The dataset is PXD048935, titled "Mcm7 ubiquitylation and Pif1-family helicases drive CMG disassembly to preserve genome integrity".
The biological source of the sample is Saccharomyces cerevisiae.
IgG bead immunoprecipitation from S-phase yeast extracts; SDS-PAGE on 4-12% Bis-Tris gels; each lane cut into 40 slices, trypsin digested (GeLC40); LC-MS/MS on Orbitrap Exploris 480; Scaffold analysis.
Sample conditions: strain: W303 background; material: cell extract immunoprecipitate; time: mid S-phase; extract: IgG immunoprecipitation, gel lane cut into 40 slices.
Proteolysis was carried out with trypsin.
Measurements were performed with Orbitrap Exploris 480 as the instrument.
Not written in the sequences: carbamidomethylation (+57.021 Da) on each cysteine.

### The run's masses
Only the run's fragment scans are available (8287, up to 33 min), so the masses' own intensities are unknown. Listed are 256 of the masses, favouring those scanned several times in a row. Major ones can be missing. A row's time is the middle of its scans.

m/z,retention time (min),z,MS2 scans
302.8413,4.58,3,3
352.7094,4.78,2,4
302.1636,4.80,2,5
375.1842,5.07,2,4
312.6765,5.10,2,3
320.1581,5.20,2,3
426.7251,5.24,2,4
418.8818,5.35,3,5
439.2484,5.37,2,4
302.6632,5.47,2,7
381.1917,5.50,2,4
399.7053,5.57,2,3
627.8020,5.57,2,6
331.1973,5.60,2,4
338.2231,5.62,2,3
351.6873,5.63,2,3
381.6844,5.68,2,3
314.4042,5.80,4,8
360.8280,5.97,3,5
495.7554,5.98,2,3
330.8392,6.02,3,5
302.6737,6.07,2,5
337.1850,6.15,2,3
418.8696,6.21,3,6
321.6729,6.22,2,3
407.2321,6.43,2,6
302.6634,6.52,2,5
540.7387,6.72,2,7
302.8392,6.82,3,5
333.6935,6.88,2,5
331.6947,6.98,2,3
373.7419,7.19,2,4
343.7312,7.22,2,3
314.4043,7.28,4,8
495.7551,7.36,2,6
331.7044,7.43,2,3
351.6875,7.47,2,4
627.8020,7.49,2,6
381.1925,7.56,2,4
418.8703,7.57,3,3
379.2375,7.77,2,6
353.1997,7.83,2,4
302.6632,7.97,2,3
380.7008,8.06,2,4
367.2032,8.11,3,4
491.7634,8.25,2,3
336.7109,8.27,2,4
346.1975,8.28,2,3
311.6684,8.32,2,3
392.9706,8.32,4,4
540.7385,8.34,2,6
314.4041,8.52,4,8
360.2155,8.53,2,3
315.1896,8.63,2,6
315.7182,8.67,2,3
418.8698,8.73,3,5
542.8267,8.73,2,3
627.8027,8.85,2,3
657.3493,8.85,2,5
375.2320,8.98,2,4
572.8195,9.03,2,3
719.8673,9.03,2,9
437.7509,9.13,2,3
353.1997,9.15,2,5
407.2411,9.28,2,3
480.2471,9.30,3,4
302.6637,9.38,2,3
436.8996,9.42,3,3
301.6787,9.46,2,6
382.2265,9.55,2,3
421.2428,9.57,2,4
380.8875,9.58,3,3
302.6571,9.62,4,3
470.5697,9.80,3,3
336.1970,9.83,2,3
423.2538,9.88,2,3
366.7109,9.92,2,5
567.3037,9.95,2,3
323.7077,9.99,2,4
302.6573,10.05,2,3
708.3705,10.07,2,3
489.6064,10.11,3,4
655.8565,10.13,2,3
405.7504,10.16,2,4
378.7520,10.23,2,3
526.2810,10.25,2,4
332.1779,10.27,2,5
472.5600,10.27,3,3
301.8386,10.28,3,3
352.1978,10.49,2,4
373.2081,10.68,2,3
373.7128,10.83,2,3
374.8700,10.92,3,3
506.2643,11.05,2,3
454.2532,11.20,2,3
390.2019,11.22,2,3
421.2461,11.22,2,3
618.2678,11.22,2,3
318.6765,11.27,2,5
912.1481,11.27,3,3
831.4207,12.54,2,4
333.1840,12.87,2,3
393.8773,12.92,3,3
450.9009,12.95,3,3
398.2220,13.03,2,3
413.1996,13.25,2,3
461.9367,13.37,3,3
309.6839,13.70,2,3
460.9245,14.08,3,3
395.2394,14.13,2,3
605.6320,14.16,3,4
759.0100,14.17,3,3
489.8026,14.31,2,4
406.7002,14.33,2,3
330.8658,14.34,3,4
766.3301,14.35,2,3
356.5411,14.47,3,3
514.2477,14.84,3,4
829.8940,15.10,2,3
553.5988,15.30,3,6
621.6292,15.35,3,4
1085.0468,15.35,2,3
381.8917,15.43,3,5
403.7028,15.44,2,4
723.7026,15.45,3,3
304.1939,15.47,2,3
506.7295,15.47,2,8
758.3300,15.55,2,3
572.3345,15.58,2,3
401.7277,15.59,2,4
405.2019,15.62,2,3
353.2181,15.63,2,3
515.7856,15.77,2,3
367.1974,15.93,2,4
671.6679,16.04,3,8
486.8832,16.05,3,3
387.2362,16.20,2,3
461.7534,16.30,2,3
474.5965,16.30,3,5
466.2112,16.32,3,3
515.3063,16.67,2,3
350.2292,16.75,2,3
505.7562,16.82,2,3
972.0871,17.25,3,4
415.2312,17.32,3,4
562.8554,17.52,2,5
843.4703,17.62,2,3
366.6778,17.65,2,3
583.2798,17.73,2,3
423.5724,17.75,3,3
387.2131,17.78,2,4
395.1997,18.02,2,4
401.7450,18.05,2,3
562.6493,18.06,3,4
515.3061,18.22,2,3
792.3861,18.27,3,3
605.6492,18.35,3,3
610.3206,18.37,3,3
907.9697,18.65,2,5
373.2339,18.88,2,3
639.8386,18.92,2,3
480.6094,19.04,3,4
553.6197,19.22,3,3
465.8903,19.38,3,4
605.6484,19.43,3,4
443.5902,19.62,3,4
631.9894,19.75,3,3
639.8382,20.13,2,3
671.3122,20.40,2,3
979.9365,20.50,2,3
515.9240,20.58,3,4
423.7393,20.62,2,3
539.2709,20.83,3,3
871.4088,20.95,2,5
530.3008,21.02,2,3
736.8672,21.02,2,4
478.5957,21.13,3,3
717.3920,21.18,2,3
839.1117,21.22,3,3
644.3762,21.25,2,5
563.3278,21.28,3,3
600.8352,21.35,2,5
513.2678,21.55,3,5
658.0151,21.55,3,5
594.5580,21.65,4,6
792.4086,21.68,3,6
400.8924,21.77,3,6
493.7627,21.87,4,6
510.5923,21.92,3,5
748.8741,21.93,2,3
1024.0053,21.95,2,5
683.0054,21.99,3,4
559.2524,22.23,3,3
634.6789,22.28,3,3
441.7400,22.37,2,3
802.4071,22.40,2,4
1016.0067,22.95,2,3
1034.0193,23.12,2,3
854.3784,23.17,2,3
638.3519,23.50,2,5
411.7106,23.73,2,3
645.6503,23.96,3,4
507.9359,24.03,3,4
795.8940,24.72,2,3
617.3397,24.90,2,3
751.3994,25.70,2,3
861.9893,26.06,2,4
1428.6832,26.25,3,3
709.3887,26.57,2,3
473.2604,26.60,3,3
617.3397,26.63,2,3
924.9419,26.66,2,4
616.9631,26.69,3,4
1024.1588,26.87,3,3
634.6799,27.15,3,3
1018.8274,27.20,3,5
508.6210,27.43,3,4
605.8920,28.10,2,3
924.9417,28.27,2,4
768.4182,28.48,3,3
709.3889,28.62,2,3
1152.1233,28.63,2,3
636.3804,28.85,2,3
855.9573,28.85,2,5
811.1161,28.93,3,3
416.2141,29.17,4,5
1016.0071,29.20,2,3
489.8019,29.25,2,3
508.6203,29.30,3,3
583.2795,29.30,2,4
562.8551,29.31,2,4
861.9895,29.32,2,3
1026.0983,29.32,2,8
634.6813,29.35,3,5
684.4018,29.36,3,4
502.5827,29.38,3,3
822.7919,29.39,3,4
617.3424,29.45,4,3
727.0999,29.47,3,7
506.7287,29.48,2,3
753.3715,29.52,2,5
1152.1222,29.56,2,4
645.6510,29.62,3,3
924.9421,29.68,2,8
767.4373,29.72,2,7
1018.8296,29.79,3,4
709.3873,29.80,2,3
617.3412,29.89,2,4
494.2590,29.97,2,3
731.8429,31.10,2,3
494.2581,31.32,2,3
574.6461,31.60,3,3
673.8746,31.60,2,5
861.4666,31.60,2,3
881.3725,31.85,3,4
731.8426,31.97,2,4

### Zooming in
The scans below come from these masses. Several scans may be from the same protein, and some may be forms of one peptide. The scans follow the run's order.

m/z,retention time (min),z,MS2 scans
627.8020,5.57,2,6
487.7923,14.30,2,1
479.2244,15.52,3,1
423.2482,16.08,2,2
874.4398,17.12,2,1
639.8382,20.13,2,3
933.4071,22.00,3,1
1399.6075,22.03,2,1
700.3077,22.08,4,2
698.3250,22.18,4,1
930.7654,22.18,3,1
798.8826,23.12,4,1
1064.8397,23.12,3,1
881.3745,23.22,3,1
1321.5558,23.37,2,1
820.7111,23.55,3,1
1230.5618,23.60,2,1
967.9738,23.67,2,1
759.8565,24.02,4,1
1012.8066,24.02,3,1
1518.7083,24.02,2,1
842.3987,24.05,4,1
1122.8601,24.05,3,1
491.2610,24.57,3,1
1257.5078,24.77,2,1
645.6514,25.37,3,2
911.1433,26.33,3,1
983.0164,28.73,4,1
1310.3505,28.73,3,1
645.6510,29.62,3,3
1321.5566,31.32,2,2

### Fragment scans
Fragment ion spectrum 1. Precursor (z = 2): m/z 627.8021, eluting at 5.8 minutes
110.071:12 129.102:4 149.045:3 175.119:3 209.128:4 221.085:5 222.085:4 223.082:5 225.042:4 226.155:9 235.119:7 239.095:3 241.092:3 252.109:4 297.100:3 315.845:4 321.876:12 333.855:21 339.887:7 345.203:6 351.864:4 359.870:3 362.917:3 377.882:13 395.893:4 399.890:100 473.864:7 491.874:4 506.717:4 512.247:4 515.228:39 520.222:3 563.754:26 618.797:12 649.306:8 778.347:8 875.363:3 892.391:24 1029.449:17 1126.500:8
Explained peaks: {"110.07": "imm. H", "175.12": "y1", "209.13": "b2-NH3", "226.16": "b2", "235.12": "int PH", "252.11": "int HN", "345.20": "b3-H2O", "506.72": "y8-NH3(2+)", "512.25": "y4", "515.23": "y8(2+)", "563.75": "y9(2+)", "618.80": "parent-H2O(2+)", "649.31": "y5", "778.35": "y6", "875.36": "y7-NH3", "892.39": "y7", "1029.45": "y8", "1126.50": "y9"}
Assignment: KPHNEHSYSR [high]
Protein: DNA polymerase alpha-binding protein (CTF4, Q01454)

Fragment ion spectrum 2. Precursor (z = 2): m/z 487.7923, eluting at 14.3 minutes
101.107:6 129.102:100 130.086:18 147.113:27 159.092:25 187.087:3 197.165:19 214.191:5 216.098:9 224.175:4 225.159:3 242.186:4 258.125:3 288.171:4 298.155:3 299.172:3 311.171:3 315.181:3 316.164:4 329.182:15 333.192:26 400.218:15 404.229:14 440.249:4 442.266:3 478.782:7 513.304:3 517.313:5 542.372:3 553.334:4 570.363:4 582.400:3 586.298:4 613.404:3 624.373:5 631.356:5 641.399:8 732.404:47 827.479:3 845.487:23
Explained peaks: {"101.11": "a1", "129.10": "y1-H2O", "130.09": "y1-NH3", "147.11": "y1", "159.09": "imm. W", "214.19": "a2", "216.10": "int TN", "224.18": "b2-H2O", "225.16": "b2-NH3", "242.19": "b2", "258.13": "int AW", "299.17": "int NIA", "311.17": "int ITN-H2O", "315.18": "y2-H2O", "316.16": "y2-NH3", "329.18": "int ITN", "333.19": "y2", "400.22": "int TNIA", "404.23": "y3", "440.25": "b4-NH3", "442.27": "int ITNI", "478.78": "parent-NH3(2+)", "517.31": "y4", "553.33": "b5-NH3", "570.36": "b5", "613.40": "a6", "624.37": "b6-NH3", "631.36": "y5", "641.40": "b6", "732.40": "y6", "827.48": "b7", "845.49": "y7"}
Assignment: KITNIAWK as its M+1 isotope [fairly high]
Protein: DNA polymerase alpha-binding protein (CTF4, Q01454)

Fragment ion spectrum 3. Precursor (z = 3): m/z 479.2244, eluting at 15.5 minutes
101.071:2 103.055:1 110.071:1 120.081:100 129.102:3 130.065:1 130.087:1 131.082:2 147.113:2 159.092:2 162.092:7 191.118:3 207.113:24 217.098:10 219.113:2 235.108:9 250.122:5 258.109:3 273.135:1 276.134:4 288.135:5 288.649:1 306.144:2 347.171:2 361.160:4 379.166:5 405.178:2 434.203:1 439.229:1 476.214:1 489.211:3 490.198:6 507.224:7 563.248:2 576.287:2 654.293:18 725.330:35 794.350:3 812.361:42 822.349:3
Explained peaks: no ion series assigned
Assignment: unknown

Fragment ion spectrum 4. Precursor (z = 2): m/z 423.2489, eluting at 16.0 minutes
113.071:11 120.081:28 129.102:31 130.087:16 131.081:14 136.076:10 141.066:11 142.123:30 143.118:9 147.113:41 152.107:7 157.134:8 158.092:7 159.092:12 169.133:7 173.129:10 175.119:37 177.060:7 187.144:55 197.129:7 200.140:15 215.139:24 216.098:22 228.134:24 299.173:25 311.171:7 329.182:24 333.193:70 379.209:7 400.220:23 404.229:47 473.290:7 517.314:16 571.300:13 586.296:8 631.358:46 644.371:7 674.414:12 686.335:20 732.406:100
Explained peaks: {"129.10": "y1-H2O", "130.09": "y1-NH3", "147.11": "y1", "159.09": "imm. W", "187.14": "a2", "197.13": "b2-H2O", "200.14": "int NI-CO", "215.14": "b2", "216.10": "int TN", "228.13": "int NI", "299.17": "int NIA", "311.17": "b3-H2O", "329.18": "b3", "333.19": "y2", "400.22": "int TNIA", "404.23": "y3", "517.31": "y4", "631.36": "y5", "732.41": "y6"}
Assignment: ITNIAWK [high]
Protein: DNA polymerase alpha-binding protein (CTF4, Q01454)

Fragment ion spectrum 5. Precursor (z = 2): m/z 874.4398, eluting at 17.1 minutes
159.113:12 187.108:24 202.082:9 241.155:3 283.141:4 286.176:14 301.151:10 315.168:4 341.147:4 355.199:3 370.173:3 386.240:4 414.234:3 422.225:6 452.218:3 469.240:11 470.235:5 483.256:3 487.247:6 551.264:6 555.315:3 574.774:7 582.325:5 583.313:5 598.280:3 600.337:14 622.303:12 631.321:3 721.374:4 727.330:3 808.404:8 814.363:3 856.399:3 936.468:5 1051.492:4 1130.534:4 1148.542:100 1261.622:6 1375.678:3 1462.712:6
Explained peaks: {"159.11": "a2", "187.11": "b2", "202.08": "int SN", "283.14": "int VSN-H2O", "286.18": "b3", "301.15": "int VSN", "315.17": "int SNI", "341.15": "int PDQ", "355.20": "b4-H2O", "414.23": "int VSNI", "422.23": "y4", "469.24": "b5-H2O", "487.25": "b5", "551.26": "y5", "574.77": "y11(2+)", "582.33": "b6-H2O", "583.31": "b6-NH3", "598.28": "int PDQSVA", "600.34": "b6", "622.30": "y6", "631.32": "y12(2+)", "721.37": "y7", "808.40": "y8", "936.47": "y9", "1051.49": "y10", "1130.53": "y11-H2O", "1148.54": "y11", "1261.62": "y12", "1375.68": "y13", "1462.71": "y14"}
Assignment: SVVSNIPDQSVAESSTK [high]
Protein: DNA polymerase alpha-binding protein (CTF4, Q01454)

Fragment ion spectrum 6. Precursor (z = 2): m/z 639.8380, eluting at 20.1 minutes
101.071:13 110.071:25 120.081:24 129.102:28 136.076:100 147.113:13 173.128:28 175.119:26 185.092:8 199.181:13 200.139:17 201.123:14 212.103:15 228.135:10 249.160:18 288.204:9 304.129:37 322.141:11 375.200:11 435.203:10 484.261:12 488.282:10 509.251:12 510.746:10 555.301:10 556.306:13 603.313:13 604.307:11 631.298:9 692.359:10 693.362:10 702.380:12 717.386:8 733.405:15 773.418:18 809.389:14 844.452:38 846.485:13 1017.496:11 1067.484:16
Explained peaks: {"129.10": "y1-H2O", "136.08": "imm. Y", "147.11": "y1", "304.13": "b3-H2O", "322.14": "b3", "375.20": "y3", "488.28": "y4", "603.31": "y5", "702.38": "y6", "773.42": "y7", "844.45": "y8"}
Assignment: GTYIAAVDLNNK [high]
Protein: DNA polymerase alpha-binding protein (CTF4, Q01454)

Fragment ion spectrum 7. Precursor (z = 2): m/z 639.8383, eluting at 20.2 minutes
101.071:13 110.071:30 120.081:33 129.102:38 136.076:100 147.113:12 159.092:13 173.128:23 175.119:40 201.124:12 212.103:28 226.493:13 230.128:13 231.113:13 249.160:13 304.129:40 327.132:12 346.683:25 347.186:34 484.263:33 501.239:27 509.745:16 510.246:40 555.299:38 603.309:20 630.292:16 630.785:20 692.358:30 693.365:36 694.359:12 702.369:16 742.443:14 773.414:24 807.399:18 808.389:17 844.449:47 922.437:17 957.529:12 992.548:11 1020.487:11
The same precursor as scan 6 and at about the same time. Recurring here: that scan's y1, y5, y6, y7 and y8.
Explained peaks: {"129.10": "y1-H2O", "136.08": "imm. Y", "147.11": "y1", "304.13": "b3-H2O", "603.31": "y5", "702.37": "y6", "773.41": "y7", "844.45": "y8", "957.53": "y9"}
Assignment: GTYIAAVDLNNK [high]
Protein: DNA polymerase alpha-binding protein (CTF4, Q01454)

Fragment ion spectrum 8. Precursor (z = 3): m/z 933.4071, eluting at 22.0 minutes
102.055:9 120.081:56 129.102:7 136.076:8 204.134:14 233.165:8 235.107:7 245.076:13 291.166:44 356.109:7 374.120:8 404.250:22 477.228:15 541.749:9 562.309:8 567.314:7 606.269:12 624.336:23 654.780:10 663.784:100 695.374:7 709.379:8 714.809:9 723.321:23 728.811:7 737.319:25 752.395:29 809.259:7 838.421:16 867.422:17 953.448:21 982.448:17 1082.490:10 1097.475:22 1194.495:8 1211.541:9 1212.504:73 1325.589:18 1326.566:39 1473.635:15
Explained peaks: {"102.06": "imm. E", "120.08": "imm. F", "129.10": "y1-H2O", "136.08": "imm. Y", "204.13": "y2", "245.08": "int ED", "291.17": "y3", "356.11": "int EDE-H2O", "374.12": "int EDE", "404.25": "y4", "477.23": "b7(2+)", "541.75": "b8(2+)", "562.31": "b4", "567.31": "y5", "606.27": "b9(2+)", "624.34": "y6", "654.78": "b10-H2O(2+)", "663.78": "b10(2+)", "695.37": "y7", "709.38": "b5", "728.81": "b11-NH3(2+)", "737.32": "b11(2+)", "752.40": "y8", "838.42": "b6", "867.42": "y9", "953.45": "b7", "982.45": "y10", "1082.49": "b8", "1097.48": "y11", "1211.54": "b9", "1212.50": "y12", "1325.59": "y13", "1326.57": "b10", "1473.64": "b11"}
Assignment: RKYNFEDEEDFIDDDDGAGYISGK [high]
Protein: DNA polymerase alpha-binding protein (CTF4, Q01454)

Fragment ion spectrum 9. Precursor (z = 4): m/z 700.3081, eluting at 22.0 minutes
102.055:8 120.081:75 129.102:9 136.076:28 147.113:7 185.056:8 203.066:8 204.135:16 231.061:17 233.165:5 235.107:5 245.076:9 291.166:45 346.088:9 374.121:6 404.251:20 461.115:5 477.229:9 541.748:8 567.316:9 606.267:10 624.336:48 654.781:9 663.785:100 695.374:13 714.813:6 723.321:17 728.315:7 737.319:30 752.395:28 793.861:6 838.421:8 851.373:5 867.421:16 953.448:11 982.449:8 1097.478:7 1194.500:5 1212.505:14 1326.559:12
The same neutral mass as scan 8, in a different charge state and at about the same time. Shared peaks include that scan's y5, y6, y7, y8, y9, y10, y11 and y12.
Explained peaks: {"102.06": "imm. E", "120.08": "imm. F", "129.10": "y1-H2O", "136.08": "imm. Y", "147.11": "y1", "203.07": "int DD-CO", "204.14": "y2", "231.06": "int DD", "245.08": "int ED", "291.17": "y3", "346.09": "int DDD", "374.12": "int EDE", "404.25": "y4", "461.12": "int DDDD", "477.23": "b7(2+)", "541.75": "b8(2+)", "567.32": "y5", "606.27": "b9(2+)", "624.34": "y6", "654.78": "b10-H2O(2+)", "663.79": "b10(2+)", "695.37": "y7", "728.32": "b11-H2O(2+)", "737.32": "b11(2+)", "752.40": "y8", "793.86": "b12(2+)", "838.42": "b6", "851.37": "b13(2+)", "867.42": "y9", "953.45": "b7", "982.45": "y10", "1097.48": "y11", "1194.50": "b9-NH3", "1212.51": "y12", "1326.56": "b10"}
Assignment: RKYNFEDEEDFIDDDDGAGYISGK [high]
Protein: DNA polymerase alpha-binding protein (CTF4, Q01454)

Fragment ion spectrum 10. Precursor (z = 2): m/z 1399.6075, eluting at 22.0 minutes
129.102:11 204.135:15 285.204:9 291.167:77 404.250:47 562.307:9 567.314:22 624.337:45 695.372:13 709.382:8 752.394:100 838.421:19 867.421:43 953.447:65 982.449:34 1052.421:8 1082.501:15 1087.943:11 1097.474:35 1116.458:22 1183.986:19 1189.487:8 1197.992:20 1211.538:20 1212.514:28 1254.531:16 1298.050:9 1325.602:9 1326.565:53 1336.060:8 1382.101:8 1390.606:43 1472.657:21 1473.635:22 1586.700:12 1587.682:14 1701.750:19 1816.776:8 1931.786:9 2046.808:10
The same neutral mass as scan 8, at another charge and at about the same time. Recurring here: that scan's y6, y7, y8, y9, y10, y11, y12 and y13.
Explained peaks: {"129.10": "y1-H2O", "204.14": "y2", "285.20": "b2", "291.17": "y3", "404.25": "y4", "562.31": "b4", "567.31": "y5", "624.34": "y6", "695.37": "y7", "709.38": "b5", "752.39": "y8", "838.42": "b6", "867.42": "y9", "953.45": "b7", "982.45": "y10", "1052.42": "b17(2+)", "1082.50": "b8", "1087.94": "b18(2+)", "1097.47": "y11", "1116.46": "b19(2+)", "1189.49": "b20-NH3(2+)", "1197.99": "b20(2+)", "1211.54": "b9", "1212.51": "y12", "1254.53": "b21(2+)", "1298.05": "b22(2+)", "1325.60": "y13", "1326.57": "b10", "1390.61": "parent-H2O(2+)", "1472.66": "y14", "1473.64": "b11", "1586.70": "b12", "1587.68": "y15", "1701.75": "b13", "1816.78": "b14", "1931.79": "b15", "2046.81": "b16"}
Assignment: RKYNFEDEEDFIDDDDGAGYISGK [high]
Protein: DNA polymerase alpha-binding protein (CTF4, Q01454)

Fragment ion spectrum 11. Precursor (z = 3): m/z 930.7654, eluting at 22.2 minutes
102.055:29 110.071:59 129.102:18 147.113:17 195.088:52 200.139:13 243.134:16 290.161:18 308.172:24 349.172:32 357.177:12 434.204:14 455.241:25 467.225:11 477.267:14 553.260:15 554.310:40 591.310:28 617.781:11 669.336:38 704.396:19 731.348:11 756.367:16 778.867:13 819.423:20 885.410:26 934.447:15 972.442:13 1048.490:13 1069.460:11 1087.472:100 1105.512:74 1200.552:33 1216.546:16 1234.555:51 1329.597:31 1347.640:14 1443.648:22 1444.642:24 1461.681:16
Explained peaks: {"102.06": "imm. E", "110.07": "imm. H", "129.10": "y1-H2O", "147.11": "y1", "195.09": "b2", "243.13": "int LE", "290.16": "b3-H2O", "308.17": "b3", "349.17": "y3", "357.18": "int LEN", "434.20": "b8-H2O(2+)", "455.24": "b4", "477.27": "y4", "553.26": "y10(2+)", "554.31": "b5", "591.31": "y5", "617.78": "y11(2+)", "669.34": "b6", "704.40": "y6", "731.35": "y13(2+)", "756.37": "b7", "778.87": "b14(2+)", "819.42": "y7", "885.41": "b8", "934.45": "y8", "972.44": "b9", "1048.49": "y9", "1069.46": "b10-H2O", "1087.47": "b10", "1105.51": "y10", "1200.55": "b11", "1216.55": "y11-H2O", "1234.56": "y11", "1329.60": "b12", "1347.64": "y12", "1443.65": "b13", "1444.64": "b13 13C", "1461.68": "y13"}
Assignment: HGLFVDSESDLENLEGNDDINKSDK [high]
Protein: DNA polymerase alpha-binding protein (CTF4, Q01454)

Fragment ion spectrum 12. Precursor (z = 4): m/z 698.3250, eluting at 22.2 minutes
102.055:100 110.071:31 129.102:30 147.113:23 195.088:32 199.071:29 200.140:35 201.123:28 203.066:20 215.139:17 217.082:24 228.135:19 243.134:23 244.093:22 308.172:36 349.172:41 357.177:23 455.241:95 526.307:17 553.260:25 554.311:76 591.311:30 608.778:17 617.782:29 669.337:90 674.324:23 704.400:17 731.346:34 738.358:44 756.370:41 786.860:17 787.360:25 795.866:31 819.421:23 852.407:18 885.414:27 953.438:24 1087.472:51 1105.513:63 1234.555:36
Same neutral mass as scan 11, in a different charge state and at about the same time. Shared peaks include that scan's y5, y6, y7, y10, y10(2+), y11, y11(2+) and y13(2+).
Explained peaks: {"102.06": "imm. E", "110.07": "imm. H", "129.10": "y1-H2O", "147.11": "y1", "195.09": "b2", "199.07": "int SE-H2O", "200.14": "int NL-CO", "203.07": "int DS", "215.14": "int LE-CO", "217.08": "int SE", "228.14": "int NL", "243.13": "int LE", "244.09": "int EN", "308.17": "b3", "349.17": "y3", "357.18": "int LEN", "455.24": "b4", "553.26": "y10(2+)", "554.31": "b5", "591.31": "y5", "608.78": "y11-H2O(2+)", "617.78": "y11(2+)", "669.34": "b6", "674.32": "y12(2+)", "704.40": "y6", "731.35": "y13(2+)", "738.36": "b7-H2O", "756.37": "b7", "786.86": "y14-H2O(2+)", "787.36": "y14-NH3(2+)", "795.87": "y14(2+)", "819.42": "y7", "852.41": "y15(2+)", "885.41": "b8", "953.44": "y17(2+)", "1087.47": "b10", "1105.51": "y10", "1234.56": "y11"}
Assignment: HGLFVDSESDLENLEGNDDINKSDK [high]
Protein: DNA polymerase alpha-binding protein (CTF4, Q01454)

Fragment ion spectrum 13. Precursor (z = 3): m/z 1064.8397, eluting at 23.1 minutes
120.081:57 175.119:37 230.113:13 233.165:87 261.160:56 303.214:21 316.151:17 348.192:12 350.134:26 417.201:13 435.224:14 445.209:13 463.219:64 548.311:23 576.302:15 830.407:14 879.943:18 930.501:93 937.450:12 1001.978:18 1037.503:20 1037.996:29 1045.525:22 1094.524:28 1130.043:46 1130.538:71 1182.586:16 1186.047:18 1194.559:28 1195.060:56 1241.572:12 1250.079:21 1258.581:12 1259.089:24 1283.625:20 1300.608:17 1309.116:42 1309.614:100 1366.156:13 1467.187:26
Explained peaks: {"120.08": "imm. F", "175.12": "y1", "230.11": "int TQ", "233.17": "a2", "261.16": "b2", "303.21": "y2", "316.15": "int SDI", "348.19": "b3", "350.13": "int FSD", "417.20": "int SDIT", "435.22": "a4", "445.21": "b4-H2O", "463.22": "b4", "548.31": "a5", "576.30": "b5", "830.41": "y15(2+)", "879.94": "y16(2+)", "930.50": "y9", "937.45": "y17(2+)", "1001.98": "y18(2+)", "1037.50": "y19(2+)", "1045.53": "y10", "1094.52": "y20(2+)", "1130.04": "y21(2+)", "1130.54": "y21(2+) 13C", "1182.59": "y11", "1186.05": "y22-NH3(2+)", "1194.56": "y22(2+)", "1195.06": "y22(2+) 13C", "1250.08": "y23-NH3(2+)", "1258.58": "y23(2+)", "1259.09": "y23(2+) 13C", "1283.63": "y12", "1300.61": "y24-NH3(2+)", "1309.12": "y24(2+)", "1309.61": "y24(2+) 13C"}
Assignment: LFSDITQEANAEDVFTQTHDGPSGLSEKR [high]
Protein: DNA polymerase alpha-binding protein (CTF4, Q01454)

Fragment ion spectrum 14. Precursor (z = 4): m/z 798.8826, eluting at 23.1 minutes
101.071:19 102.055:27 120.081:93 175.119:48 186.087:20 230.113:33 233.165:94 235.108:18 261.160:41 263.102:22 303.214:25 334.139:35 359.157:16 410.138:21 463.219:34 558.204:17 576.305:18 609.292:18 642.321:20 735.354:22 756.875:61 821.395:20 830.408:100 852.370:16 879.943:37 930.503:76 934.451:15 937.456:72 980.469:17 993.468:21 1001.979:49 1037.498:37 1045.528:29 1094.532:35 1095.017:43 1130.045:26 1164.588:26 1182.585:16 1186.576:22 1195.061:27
The same neutral mass as scan 13, at another charge and at about the same time. Recurring here: scan 13's y10, y11, y15(2+), y16(2+), y17(2+), y18(2+), y19(2+) and y21(2+).
Explained peaks: {"101.07": "imm. Q", "102.06": "imm. E", "120.08": "imm. F", "175.12": "y1", "186.09": "int AN", "230.11": "int TQ", "233.17": "a2", "235.11": "int FS", "261.16": "b2", "303.21": "y2", "359.16": "int TQE", "463.22": "b4", "576.31": "b5", "642.32": "y12(2+)", "756.88": "y14(2+)", "821.40": "y15-H2O(2+)", "830.41": "y15(2+)", "879.94": "y16(2+)", "930.50": "y9", "934.45": "b8", "937.46": "y17(2+)", "993.47": "y18-NH3(2+)", "1001.98": "y18(2+)", "1037.50": "y19(2+)", "1045.53": "y10", "1130.05": "y21(2+)", "1182.59": "y11"}
Assignment: LFSDITQEANAEDVFTQTHDGPSGLSEKR [high]
Protein: DNA polymerase alpha-binding protein (CTF4, Q01454)

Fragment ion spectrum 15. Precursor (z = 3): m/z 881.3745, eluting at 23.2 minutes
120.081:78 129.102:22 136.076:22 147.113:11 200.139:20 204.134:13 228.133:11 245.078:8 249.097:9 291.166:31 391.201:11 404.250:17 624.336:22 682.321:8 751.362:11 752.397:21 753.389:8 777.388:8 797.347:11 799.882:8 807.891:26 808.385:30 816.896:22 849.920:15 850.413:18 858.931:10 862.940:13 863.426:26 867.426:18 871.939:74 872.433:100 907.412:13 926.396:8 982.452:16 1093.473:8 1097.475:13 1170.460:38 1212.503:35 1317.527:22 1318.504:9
Against scan 8, this peptide measures about 156.10 Da lighter. Recurring here: that scan's y3, y4, y6, y8, y9, y10, y11 and y12. Shifted by that mass: scan 8's b6 to 682.32 (b5 here), b7 to 797.35 (b6 here), b8 to 926.40 (b7 here), b10 to 1170.46 (b9 here), b11 to 1317.53 (b10 here).
Explained peaks: {"120.08": "imm. F", "129.10": "y1-H2O", "136.08": "imm. Y", "147.11": "y1", "204.13": "y2", "245.08": "int ED", "291.17": "y3", "404.25": "y4", "624.34": "y6", "682.32": "b5", "752.40": "y8", "797.35": "b6", "867.43": "y9", "926.40": "b7", "982.45": "y10", "1097.48": "y11", "1170.46": "b9", "1212.50": "y12", "1317.53": "b10"}
Assignment: KYNFEDEEDFIDDDDGAGYISGK [high]
Protein: DNA polymerase alpha-binding protein (CTF4, Q01454)

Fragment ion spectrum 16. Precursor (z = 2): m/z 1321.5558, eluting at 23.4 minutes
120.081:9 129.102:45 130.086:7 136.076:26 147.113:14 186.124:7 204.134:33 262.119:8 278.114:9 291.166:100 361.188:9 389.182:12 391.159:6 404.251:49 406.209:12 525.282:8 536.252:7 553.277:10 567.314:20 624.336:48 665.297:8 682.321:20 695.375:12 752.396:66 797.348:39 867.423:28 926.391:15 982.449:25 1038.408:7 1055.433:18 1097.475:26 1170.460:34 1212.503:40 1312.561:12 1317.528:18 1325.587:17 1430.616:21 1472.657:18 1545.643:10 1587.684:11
The same neutral mass as scan 15, at another charge and at about the same time. The peaks in common include scan 15's y3, y4, y6, y8, y9, y10, y11 and y12.
Explained peaks: {"120.08": "imm. F", "129.10": "y1-H2O", "130.09": "y1-NH3", "136.08": "imm. Y", "147.11": "y1", "186.12": "y2-H2O", "204.13": "y2", "262.12": "int NF", "278.11": "int YN", "291.17": "y3", "389.18": "b3-NH3", "391.16": "int NFE", "404.25": "y4", "406.21": "b3", "525.28": "a4", "536.25": "b4-NH3", "553.28": "b4", "567.31": "y5", "624.34": "y6", "665.30": "b5-NH3", "682.32": "b5", "695.38": "y7", "752.40": "y8", "797.35": "b6", "867.42": "y9", "926.39": "b7", "982.45": "y10", "1038.41": "b18(2+)", "1055.43": "b8", "1097.48": "y11", "1170.46": "b9", "1212.50": "y12", "1312.56": "parent-H2O(2+)", "1317.53": "b10", "1325.59": "y13", "1430.62": "b11", "1472.66": "y14", "1545.64": "b12", "1587.68": "y15"}
Assignment: KYNFEDEEDFIDDDDGAGYISGK [high]
Protein: DNA polymerase alpha-binding protein (CTF4, Q01454)

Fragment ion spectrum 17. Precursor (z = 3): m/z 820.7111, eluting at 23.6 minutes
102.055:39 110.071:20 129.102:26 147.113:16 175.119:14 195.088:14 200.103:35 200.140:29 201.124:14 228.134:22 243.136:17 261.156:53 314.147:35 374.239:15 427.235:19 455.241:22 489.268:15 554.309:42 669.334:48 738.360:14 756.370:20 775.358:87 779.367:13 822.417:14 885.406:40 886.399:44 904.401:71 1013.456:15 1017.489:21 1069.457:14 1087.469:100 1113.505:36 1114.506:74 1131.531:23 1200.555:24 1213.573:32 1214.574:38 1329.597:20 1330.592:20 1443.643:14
Relative to scan 12, this peptide measures about 330.16 Da lighter. Shared peaks include scan 12's b2, b4, b5, b6, b7, b8, b10 and y1. Shifted by that mass: that scan's y5 to 261.16 (y2 here), y6 to 374.24 (y3 here), y7 to 489.27 (y4 here), y10 to 775.36 (y7 here), y11 to 904.40 (y8 here).
Explained peaks: {"102.06": "imm. E", "110.07": "imm. H", "129.10": "y1-H2O", "147.11": "y1", "195.09": "b2", "200.14": "int NL-CO", "228.13": "int NL", "243.14": "int LE", "261.16": "y2", "374.24": "y3", "455.24": "b4", "489.27": "y4", "554.31": "b5", "669.33": "b6", "738.36": "b7-H2O", "756.37": "b7", "775.36": "y7", "885.41": "b8", "886.40": "y8-H2O", "904.40": "y8", "1017.49": "y9", "1069.46": "b10-H2O", "1087.47": "b10", "1114.51": "y10-NH3", "1131.53": "y10", "1200.56": "b11", "1329.60": "b12", "1330.59": "b12 13C", "1443.64": "b13"}
Assignment: HGLFVDSESDLENLEGNDDINK [high]
Protein: DNA polymerase alpha-binding protein (CTF4, Q01454)

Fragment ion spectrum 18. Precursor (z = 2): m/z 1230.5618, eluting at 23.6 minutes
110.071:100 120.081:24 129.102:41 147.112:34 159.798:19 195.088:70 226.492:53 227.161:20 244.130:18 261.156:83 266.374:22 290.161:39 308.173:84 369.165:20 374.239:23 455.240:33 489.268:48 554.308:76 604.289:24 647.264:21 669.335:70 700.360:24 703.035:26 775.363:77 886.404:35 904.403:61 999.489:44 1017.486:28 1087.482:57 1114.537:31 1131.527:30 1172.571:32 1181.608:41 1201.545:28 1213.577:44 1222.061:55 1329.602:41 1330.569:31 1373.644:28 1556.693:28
The same neutral mass as scan 17, in a different charge state and at about the same time. Shared peaks include that scan's y1, y2, y3, y4, y7, y8, y9 and y10.
Explained peaks: {"110.07": "imm. H", "120.08": "imm. F", "129.10": "y1-H2O", "147.11": "y1", "195.09": "b2", "244.13": "y2-NH3", "261.16": "y2", "290.16": "b3-H2O", "308.17": "b3", "374.24": "y3", "455.24": "b4", "489.27": "y4", "554.31": "b5", "604.29": "y5", "669.34": "b6", "775.36": "y7", "886.40": "y8-H2O", "904.40": "y8", "999.49": "y9-H2O", "1017.49": "y9", "1087.48": "b10", "1131.53": "y10", "1222.06": "parent-NH3(2+)", "1329.60": "b12", "1373.64": "y12"}
Assignment: HGLFVDSESDLENLEGNDDINK [high]
Protein: DNA polymerase alpha-binding protein (CTF4, Q01454)

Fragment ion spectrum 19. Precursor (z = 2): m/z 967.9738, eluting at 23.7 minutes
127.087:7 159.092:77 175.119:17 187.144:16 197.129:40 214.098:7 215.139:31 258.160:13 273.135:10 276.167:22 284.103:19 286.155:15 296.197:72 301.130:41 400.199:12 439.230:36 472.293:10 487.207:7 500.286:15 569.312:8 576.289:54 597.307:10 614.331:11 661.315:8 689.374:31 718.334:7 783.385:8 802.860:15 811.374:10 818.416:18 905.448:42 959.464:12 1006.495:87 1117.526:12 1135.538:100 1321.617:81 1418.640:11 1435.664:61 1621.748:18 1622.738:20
Explained peaks: {"159.09": "imm. W", "175.12": "y1", "187.14": "a2", "197.13": "b2-H2O", "215.14": "b2", "258.16": "int VW-CO", "273.14": "int WN-CO", "276.17": "y2", "286.16": "int VW", "296.20": "b3-H2O", "301.13": "int WN", "400.20": "int VWN", "439.23": "y3", "472.29": "a4", "487.21": "int WNW", "500.29": "b4", "576.29": "y4", "597.31": "b5-NH3", "614.33": "b5", "661.32": "y10(2+)", "689.37": "y5", "718.33": "y11(2+)", "783.39": "b6-NH3", "802.86": "y12-NH3(2+)", "811.37": "y12(2+)", "818.42": "y6", "905.45": "y7", "959.46": "parent-NH3(2+)", "1006.50": "y8", "1117.53": "b9", "1135.54": "y9", "1321.62": "y10", "1418.64": "y11-NH3", "1435.66": "y11", "1621.75": "y12", "1622.74": "y12 13C"}
Assignment: LTVWNWETSEIHYTR [high]
Protein: DNA polymerase alpha-binding protein (CTF4, Q01454)

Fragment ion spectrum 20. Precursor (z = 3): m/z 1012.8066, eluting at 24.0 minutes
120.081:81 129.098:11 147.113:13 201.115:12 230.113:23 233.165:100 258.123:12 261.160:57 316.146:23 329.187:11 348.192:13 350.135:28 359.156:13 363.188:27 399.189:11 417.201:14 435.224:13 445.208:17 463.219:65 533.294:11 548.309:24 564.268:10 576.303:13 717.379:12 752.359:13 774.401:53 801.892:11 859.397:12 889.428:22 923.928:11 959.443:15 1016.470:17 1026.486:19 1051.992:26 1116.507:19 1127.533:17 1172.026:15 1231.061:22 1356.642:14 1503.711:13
Relative to scan 13, this peptide measures about 156.10 Da lighter. Recurring here: that scan's b2, b3, b4 and b5. Moved by the same mass: that scan's y2 to 147.11 (y1 here), y9 to 774.40 (y8 here), y10 to 889.43 (y9 here), y11 to 1026.49 (y10 here), y12 to 1127.53 (y11 here).
Explained peaks: {"120.08": "imm. F", "147.11": "y1", "230.11": "int TQ", "233.17": "a2", "261.16": "b2", "348.19": "b3", "350.14": "int FSD", "359.16": "int TQE", "363.19": "y3", "417.20": "int SDIT", "435.22": "a4", "463.22": "b4", "533.29": "y5", "548.31": "a5", "564.27": "y11(2+)", "576.30": "b5", "717.38": "y7", "752.36": "y14(2+)", "774.40": "y8", "801.89": "y15(2+)", "889.43": "y9", "923.93": "y17(2+)", "959.44": "y18(2+)", "1016.47": "y19(2+)", "1026.49": "y10", "1051.99": "y20(2+)", "1116.51": "y21(2+)", "1127.53": "y11", "1172.03": "y22-NH3(2+)", "1231.06": "y23(2+)", "1356.64": "y13", "1503.71": "y14"}
Assignment: LFSDITQEANAEDVFTQTHDGPSGLSEK [high]
Protein: DNA polymerase alpha-binding protein (CTF4, Q01454)

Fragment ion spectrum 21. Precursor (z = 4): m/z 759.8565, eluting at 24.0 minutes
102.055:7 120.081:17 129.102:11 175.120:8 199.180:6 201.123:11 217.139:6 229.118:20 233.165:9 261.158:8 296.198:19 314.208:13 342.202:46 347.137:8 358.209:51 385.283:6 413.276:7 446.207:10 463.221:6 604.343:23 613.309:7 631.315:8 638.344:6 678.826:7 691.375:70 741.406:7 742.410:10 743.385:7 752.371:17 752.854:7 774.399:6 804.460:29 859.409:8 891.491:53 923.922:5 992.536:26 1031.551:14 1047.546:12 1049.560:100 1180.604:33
Same neutral mass as scan 20, at another charge and at about the same time. Shared peaks include that scan's b2, b4, y8, y14(2+) and y17(2+).
Explained peaks: {"102.06": "imm. E", "120.08": "imm. F", "129.10": "y1-H2O", "233.17": "a2", "261.16": "b2", "463.22": "b4", "678.83": "y13(2+)", "752.37": "y14(2+)", "774.40": "y8", "859.41": "y16(2+)", "923.92": "y17(2+)"}
Assignment: LFSDITQEANAEDVFTQTHDGPSGLSEK [fairly high]
Protein: DNA polymerase alpha-binding protein (CTF4, Q01454)

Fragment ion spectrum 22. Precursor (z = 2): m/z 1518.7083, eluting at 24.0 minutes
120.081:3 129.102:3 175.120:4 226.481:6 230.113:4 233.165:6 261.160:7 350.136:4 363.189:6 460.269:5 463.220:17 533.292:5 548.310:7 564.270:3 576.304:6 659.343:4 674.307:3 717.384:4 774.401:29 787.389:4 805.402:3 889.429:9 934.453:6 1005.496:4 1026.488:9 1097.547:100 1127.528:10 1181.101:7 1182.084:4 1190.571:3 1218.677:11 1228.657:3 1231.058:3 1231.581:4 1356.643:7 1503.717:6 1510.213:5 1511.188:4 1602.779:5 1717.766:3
Same neutral mass as scan 20, at another charge and at about the same time. The peaks in common include scan 20's y7, y8, y9, y10, y11, y13, y14 and y23(2+).
Explained peaks: {"120.08": "imm. F", "129.10": "y1-H2O", "230.11": "int TQ", "233.17": "a2", "261.16": "b2", "350.14": "int FSD", "363.19": "y3", "463.22": "b4", "533.29": "y5", "548.31": "a5", "576.30": "b5", "659.34": "b6-H2O", "717.38": "y7", "774.40": "y8", "889.43": "y9", "934.45": "b8", "1005.50": "b9", "1026.49": "y10", "1127.53": "y11", "1190.57": "b11", "1231.06": "y23(2+)", "1356.64": "y13", "1503.72": "y14", "1602.78": "y15"}
Assignment: LFSDITQEANAEDVFTQTHDGPSGLSEK [high]
Protein: DNA polymerase alpha-binding protein (CTF4, Q01454)

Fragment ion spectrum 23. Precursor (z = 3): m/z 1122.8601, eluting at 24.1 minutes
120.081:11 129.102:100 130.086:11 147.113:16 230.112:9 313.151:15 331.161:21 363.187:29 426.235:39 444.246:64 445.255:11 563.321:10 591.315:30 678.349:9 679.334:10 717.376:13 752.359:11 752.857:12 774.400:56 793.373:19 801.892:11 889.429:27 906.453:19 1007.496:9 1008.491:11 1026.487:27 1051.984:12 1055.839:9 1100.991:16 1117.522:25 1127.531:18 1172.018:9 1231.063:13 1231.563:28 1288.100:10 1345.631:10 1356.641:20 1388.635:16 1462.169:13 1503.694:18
Compared with scan 22, this peptide measures about 330.16 Da heavier. Recurring here: that scan's y7, y8, y9, y10, y11, y13, y14 and y23(2+). Shifted by that mass: that scan's b2 to 591.32 (b5 here), b4 to 793.37 (b7 here), b5 to 906.45 (b8 here).
Explained peaks: {"120.08": "imm. F", "129.10": "y1-H2O", "130.09": "y1-NH3", "147.11": "y1", "230.11": "int TQ", "313.15": "b3-H2O", "331.16": "b3", "363.19": "y3", "426.24": "b4-H2O", "444.25": "b4", "563.32": "a5", "591.32": "b5", "678.35": "b6", "717.38": "y7", "752.36": "y14(2+)", "752.86": "y14(2+) 13C", "774.40": "y8", "793.37": "b7", "801.89": "y15(2+)", "889.43": "y9", "906.45": "b8", "1007.50": "b9", "1008.49": "b9 13C", "1026.49": "y10", "1051.98": "y20(2+)", "1127.53": "y11", "1172.02": "y22-NH3(2+)", "1231.06": "y23(2+)", "1231.56": "y23(2+) 13C", "1288.10": "b23-H2O(2+)", "1356.64": "y13", "1388.64": "y26(2+)", "1462.17": "y27(2+)", "1503.69": "y14"}
Assignment: SDKLFSDITQEANAEDVFTQTHDGPSGLSEK [high]
Protein: DNA polymerase alpha-binding protein (CTF4, Q01454)

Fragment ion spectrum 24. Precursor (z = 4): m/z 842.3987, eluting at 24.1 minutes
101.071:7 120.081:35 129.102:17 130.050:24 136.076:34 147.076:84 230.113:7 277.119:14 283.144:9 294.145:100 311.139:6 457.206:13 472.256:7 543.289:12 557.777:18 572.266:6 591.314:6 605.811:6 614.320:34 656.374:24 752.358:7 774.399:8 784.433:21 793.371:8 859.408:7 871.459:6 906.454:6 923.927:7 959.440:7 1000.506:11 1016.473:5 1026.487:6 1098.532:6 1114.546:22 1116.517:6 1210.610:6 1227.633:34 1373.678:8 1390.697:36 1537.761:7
Same neutral mass as scan 23, in a different charge state and at about the same time. Recurring here: that scan's b5, b7, b8, y8, y10 and y14(2+).
Explained peaks: {"101.07": "imm. Q", "120.08": "imm. F", "129.10": "y1-H2O", "591.31": "b5", "752.36": "y14(2+)", "774.40": "y8", "793.37": "b7", "859.41": "y16(2+)", "906.45": "b8", "923.93": "y17(2+)", "959.44": "y18(2+)", "1016.47": "y19(2+)", "1026.49": "y10", "1116.52": "y21(2+)"}
Assignment: SDKLFSDITQEANAEDVFTQTHDGPSGLSEK [fairly high]
Protein: DNA polymerase alpha-binding protein (CTF4, Q01454)

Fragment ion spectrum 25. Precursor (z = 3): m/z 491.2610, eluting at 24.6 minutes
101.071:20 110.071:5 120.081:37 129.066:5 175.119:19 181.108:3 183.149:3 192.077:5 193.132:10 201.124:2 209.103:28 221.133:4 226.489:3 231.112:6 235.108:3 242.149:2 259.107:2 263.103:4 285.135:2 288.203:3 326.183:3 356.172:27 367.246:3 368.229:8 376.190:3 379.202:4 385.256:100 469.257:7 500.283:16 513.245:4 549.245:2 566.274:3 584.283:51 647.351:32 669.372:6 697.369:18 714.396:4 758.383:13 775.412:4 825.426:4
Explained peaks: {"101.07": "imm. Q", "110.07": "imm. H", "120.08": "imm. F", "175.12": "y1", "181.11": "a2", "193.13": "y3(2+)", "209.10": "b2", "235.11": "int FD-CO", "242.15": "int LQ", "263.10": "int FD", "285.14": "int HF", "288.20": "y2", "356.17": "b3", "367.25": "y3-H2O", "368.23": "y3-NH3", "379.20": "y6-H2O(2+)", "385.26": "y3", "469.26": "b4", "500.28": "y4", "513.25": "int HFID", "566.27": "b5-H2O", "584.28": "b5", "647.35": "y5", "669.37": "a6", "697.37": "b6", "758.38": "y6-NH3", "775.41": "y6", "825.43": "b7"}
Assignment: AHFIDLQFDPLR [high]
Protein: DNA polymerase alpha-binding protein (CTF4, Q01454)

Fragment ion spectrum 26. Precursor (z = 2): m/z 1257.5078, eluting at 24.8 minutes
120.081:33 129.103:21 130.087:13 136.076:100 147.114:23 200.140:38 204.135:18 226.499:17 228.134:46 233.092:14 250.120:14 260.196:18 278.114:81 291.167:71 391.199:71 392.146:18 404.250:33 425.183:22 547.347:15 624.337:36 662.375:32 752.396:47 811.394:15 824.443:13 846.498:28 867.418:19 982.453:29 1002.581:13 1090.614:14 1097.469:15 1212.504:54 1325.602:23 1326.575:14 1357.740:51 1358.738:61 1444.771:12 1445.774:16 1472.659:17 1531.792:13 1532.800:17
Compared with scan 16, this peptide measures about 128.10 Da lighter. Recurring here: scan 16's y4, y6, y8, y9, y10, y11, y12 and y14. Shifted by that mass: that scan's b3 to 278.11 (b2 here), b4 to 425.18 (b3 here).
Explained peaks: {"120.08": "imm. F", "129.10": "y1-H2O", "130.09": "y1-NH3", "136.08": "imm. Y", "147.11": "y1", "204.14": "y2", "250.12": "a2", "278.11": "b2", "291.17": "y3", "392.15": "int FED", "404.25": "y4", "425.18": "b3", "624.34": "y6", "752.40": "y8", "867.42": "y9", "982.45": "y10", "1097.47": "y11", "1212.50": "y12", "1472.66": "y14"}
Assignment: YNFEDEEDFIDDDDGAGYISGK [high]
Protein: DNA polymerase alpha-binding protein (CTF4, Q01454)

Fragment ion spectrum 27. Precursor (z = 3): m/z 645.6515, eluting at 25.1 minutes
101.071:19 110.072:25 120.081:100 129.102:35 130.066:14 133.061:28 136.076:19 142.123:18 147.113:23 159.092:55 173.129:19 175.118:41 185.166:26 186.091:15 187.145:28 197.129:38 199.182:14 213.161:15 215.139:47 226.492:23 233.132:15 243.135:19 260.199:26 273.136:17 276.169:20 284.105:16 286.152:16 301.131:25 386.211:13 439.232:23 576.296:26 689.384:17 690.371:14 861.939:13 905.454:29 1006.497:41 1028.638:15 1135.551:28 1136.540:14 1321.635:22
Same neutral mass as scan 19, in a different charge state. Shared peaks include that scan's y2, y3, y4, y5, y7, y8, y9 and y10.
Explained peaks: {"110.07": "imm. H", "136.08": "imm. Y", "159.09": "imm. W", "175.12": "y1", "187.15": "a2", "197.13": "b2-H2O", "215.14": "b2", "243.14": "int EI", "273.14": "int WN-CO", "276.17": "y2", "301.13": "int WN", "439.23": "y3", "576.30": "y4", "689.38": "y5", "905.45": "y7", "1006.50": "y8", "1135.55": "y9", "1321.64": "y10"}
Assignment: LTVWNWETSEIHYTR [high]
Protein: DNA polymerase alpha-binding protein (CTF4, Q01454)

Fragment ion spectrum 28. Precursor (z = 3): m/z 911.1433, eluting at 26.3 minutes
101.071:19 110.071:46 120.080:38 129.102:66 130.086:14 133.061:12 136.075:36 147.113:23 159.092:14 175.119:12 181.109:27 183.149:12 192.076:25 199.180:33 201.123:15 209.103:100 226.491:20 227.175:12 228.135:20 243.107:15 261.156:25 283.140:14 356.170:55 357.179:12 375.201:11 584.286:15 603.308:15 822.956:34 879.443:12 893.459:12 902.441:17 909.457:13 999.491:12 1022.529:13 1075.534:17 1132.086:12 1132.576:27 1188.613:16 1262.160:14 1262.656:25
Compared with scan 25, the neutral mass is about 1259.65 Da heavier. Shared peaks include that scan's b2, b3 and b5. Shifted by that mass, divided by the ion's charge: that scan's y3(2+) to 822.96 (y15(2+) here).
Explained peaks: {"101.07": "imm. Q", "110.07": "imm. H", "120.08": "imm. F", "129.10": "y1-H2O", "130.09": "y1-NH3", "136.08": "imm. Y", "147.11": "y1", "181.11": "a2", "209.10": "b2", "228.14": "int LN", "261.16": "y2", "356.17": "b3", "357.18": "int DLQ", "375.20": "y3", "584.29": "b5", "603.31": "y5", "822.96": "y15(2+)", "879.44": "b15-NH3(2+)", "1132.09": "y20(2+)", "1188.61": "y21(2+)", "1262.16": "y22(2+)", "1262.66": "y22(2+) 13C"}
Assignment: AHFIDLQFDPLRGTYIAAVDLNNK [fairly high]
Protein: DNA polymerase alpha-binding protein (CTF4, Q01454)

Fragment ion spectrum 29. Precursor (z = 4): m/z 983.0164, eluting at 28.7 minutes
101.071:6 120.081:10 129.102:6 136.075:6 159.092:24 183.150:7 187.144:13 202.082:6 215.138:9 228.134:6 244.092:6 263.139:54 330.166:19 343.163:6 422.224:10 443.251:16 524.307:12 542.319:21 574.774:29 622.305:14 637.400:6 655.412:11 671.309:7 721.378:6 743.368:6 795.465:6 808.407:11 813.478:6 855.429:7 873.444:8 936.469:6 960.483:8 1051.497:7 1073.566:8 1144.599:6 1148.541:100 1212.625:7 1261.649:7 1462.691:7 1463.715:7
Compared with scan 5, the neutral mass is about 2181.17 Da heavier. Shared peaks include that scan's y7, y8, y9, y10, y11, y11(2+), y12 and y14.
Explained peaks: {"101.07": "imm. Q", "129.10": "y1-H2O", "159.09": "y3-H2O(2+)", "187.14": "a2", "202.08": "int SN", "215.14": "b2", "228.13": "int VQ", "244.09": "int DQ", "330.17": "b3", "422.22": "y4", "443.25": "b4", "524.31": "b5-H2O", "542.32": "b5", "574.77": "y11(2+)", "622.31": "y6", "637.40": "b6-H2O", "655.41": "b6", "721.38": "y7", "795.47": "b8-H2O", "808.41": "y8", "813.48": "b8", "936.47": "y9", "1051.50": "y10", "1148.54": "y11", "1212.63": "b12-H2O", "1261.65": "y12", "1462.69": "y14"}
Assignment: TLDLVLGTWSGSIAIVQNLAESVVSNIPDQSVAESSTK [fairly high]
Protein: DNA polymerase alpha-binding protein (CTF4, Q01454)

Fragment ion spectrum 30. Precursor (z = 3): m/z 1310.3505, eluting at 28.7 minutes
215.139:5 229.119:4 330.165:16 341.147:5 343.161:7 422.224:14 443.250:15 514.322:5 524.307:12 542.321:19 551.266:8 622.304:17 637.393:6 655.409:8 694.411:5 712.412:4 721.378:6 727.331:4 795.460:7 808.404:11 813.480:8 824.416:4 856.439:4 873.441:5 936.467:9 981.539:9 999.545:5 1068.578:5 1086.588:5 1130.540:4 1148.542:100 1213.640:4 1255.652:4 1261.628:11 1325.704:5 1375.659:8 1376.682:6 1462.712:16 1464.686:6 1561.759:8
Same neutral mass as scan 29, in a different charge state and at about the same time. The peaks in common include scan 29's y4, y6, y7, y8, y9, y11, y12 and y14.
Explained peaks: {"215.14": "b2", "229.12": "int LD", "330.17": "b3", "341.15": "int PDQ", "422.22": "y4", "443.25": "b4", "514.32": "a5", "524.31": "b5-H2O", "542.32": "b5", "551.27": "y5", "622.30": "y6", "637.39": "b6-H2O", "655.41": "b6", "694.41": "b7-H2O", "712.41": "b7", "721.38": "y7", "795.46": "b8-H2O", "808.40": "y8", "813.48": "b8", "936.47": "y9", "981.54": "b9-H2O", "999.55": "b9", "1068.58": "b10-H2O", "1086.59": "b10", "1130.54": "y11-H2O", "1148.54": "y11", "1261.63": "y12", "1325.70": "b13-H2O", "1375.66": "y13", "1462.71": "y14", "1561.76": "y15"}
Assignment: TLDLVLGTWSGSIAIVQNLAESVVSNIPDQSVAESSTK [high]
Protein: DNA polymerase alpha-binding protein (CTF4, Q01454)

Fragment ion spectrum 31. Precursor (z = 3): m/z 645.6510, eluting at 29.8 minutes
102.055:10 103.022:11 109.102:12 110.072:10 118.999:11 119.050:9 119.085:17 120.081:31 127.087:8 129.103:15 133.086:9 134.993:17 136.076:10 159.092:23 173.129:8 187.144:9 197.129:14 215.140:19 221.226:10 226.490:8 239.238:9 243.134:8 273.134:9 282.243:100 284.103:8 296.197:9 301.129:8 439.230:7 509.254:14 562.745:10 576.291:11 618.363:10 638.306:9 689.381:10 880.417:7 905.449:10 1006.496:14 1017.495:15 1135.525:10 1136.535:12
The same precursor as scan 27, but 5 min later. The peaks in common include that scan's b2, y3, y4, y5, y7 and y8.
Explained peaks: {"102.06": "imm. E", "110.07": "imm. H", "136.08": "imm. Y", "159.09": "imm. W", "187.14": "a2", "197.13": "b2-H2O", "215.14": "b2", "296.20": "b3-H2O", "439.23": "y3", "576.29": "y4", "689.38": "y5", "905.45": "y7", "1006.50": "y8", "1135.53": "y9", "1136.54": "y9 13C"}
Assignment: LTVWNWETSEIHYTR [high]
Protein: DNA polymerase alpha-binding protein (CTF4, Q01454)

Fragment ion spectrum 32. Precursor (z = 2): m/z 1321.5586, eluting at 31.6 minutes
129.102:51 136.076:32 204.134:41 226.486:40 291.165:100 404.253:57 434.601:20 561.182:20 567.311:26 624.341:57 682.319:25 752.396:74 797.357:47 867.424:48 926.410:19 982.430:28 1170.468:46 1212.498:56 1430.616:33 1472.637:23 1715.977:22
The same neutral mass as scan 15, in a different charge state, but 8 min later. The peaks in common include scan 15's y2, y3, y4, y6, y8, y9, y10 and y12.
Explained peaks: {"129.10": "y1-H2O", "136.08": "imm. Y", "204.13": "y2", "291.17": "y3", "404.25": "y4", "567.31": "y5", "624.34": "y6", "682.32": "b5", "752.40": "y8", "797.36": "b6", "867.42": "y9", "982.43": "y10", "1170.47": "b9", "1212.50": "y12", "1430.62": "b11", "1472.64": "y14"}
Assignment: KYNFEDEEDFIDDDDGAGYISGK [high]
Protein: DNA polymerase alpha-binding protein (CTF4, Q01454)

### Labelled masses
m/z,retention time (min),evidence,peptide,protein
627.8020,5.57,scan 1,KPHNEHSYSR,CTF4
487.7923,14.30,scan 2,KITNIAWK as its M+1 isotope,CTF4
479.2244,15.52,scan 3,unknown,-
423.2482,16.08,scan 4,ITNIAWK,CTF4
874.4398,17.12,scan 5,SVVSNIPDQSVAESSTK,CTF4
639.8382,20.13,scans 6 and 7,GTYIAAVDLNNK,CTF4
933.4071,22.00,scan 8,RKYNFEDEEDFIDDDDGAGYISGK,CTF4
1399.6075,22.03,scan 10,RKYNFEDEEDFIDDDDGAGYISGK,CTF4
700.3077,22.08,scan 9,RKYNFEDEEDFIDDDDGAGYISGK,CTF4
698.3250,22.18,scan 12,HGLFVDSESDLENLEGNDDINKSDK,CTF4
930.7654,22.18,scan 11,HGLFVDSESDLENLEGNDDINKSDK,CTF4
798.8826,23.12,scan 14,LFSDITQEANAEDVFTQTHDGPSGLSEKR,CTF4
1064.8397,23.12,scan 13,LFSDITQEANAEDVFTQTHDGPSGLSEKR,CTF4
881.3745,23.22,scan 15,KYNFEDEEDFIDDDDGAGYISGK,CTF4
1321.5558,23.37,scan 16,KYNFEDEEDFIDDDDGAGYISGK,CTF4
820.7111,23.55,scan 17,HGLFVDSESDLENLEGNDDINK,CTF4
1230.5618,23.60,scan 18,HGLFVDSESDLENLEGNDDINK,CTF4
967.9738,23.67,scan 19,LTVWNWETSEIHYTR,CTF4
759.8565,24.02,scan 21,LFSDITQEANAEDVFTQTHDGPSGLSEK,CTF4
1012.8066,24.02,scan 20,LFSDITQEANAEDVFTQTHDGPSGLSEK,CTF4
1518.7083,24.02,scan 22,LFSDITQEANAEDVFTQTHDGPSGLSEK,CTF4
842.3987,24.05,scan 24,SDKLFSDITQEANAEDVFTQTHDGPSGLSEK,CTF4
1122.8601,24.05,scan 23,SDKLFSDITQEANAEDVFTQTHDGPSGLSEK,CTF4
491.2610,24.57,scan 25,AHFIDLQFDPLR,CTF4
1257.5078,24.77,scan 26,YNFEDEEDFIDDDDGAGYISGK,CTF4
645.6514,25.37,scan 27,LTVWNWETSEIHYTR,CTF4
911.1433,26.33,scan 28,AHFIDLQFDPLRGTYIAAVDLNNK,CTF4
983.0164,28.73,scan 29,TLDLVLGTWSGSIAIVQNLAESVVSNIPDQSVAESSTK,CTF4
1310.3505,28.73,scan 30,TLDLVLGTWSGSIAIVQNLAESVVSNIPDQSVAESSTK,CTF4
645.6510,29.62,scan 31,LTVWNWETSEIHYTR,CTF4
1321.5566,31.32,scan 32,KYNFEDEEDFIDDDDGAGYISGK,CTF4

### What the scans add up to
- Scans 1, 2, 4, 5, 6, 7, 8, 9, 10, 11, 12, 13, 14, 15, 16, 17, 18, 19, 20, 21, 22, 23, 24, 25, 26, 27, 28, 29, 30, 31 and 32: 17 peptides of DNA polymerase alpha-binding protein (CTF4, Q01454). These scans cover residues 276-314, 319-326 and 333-457 of its 927 residues.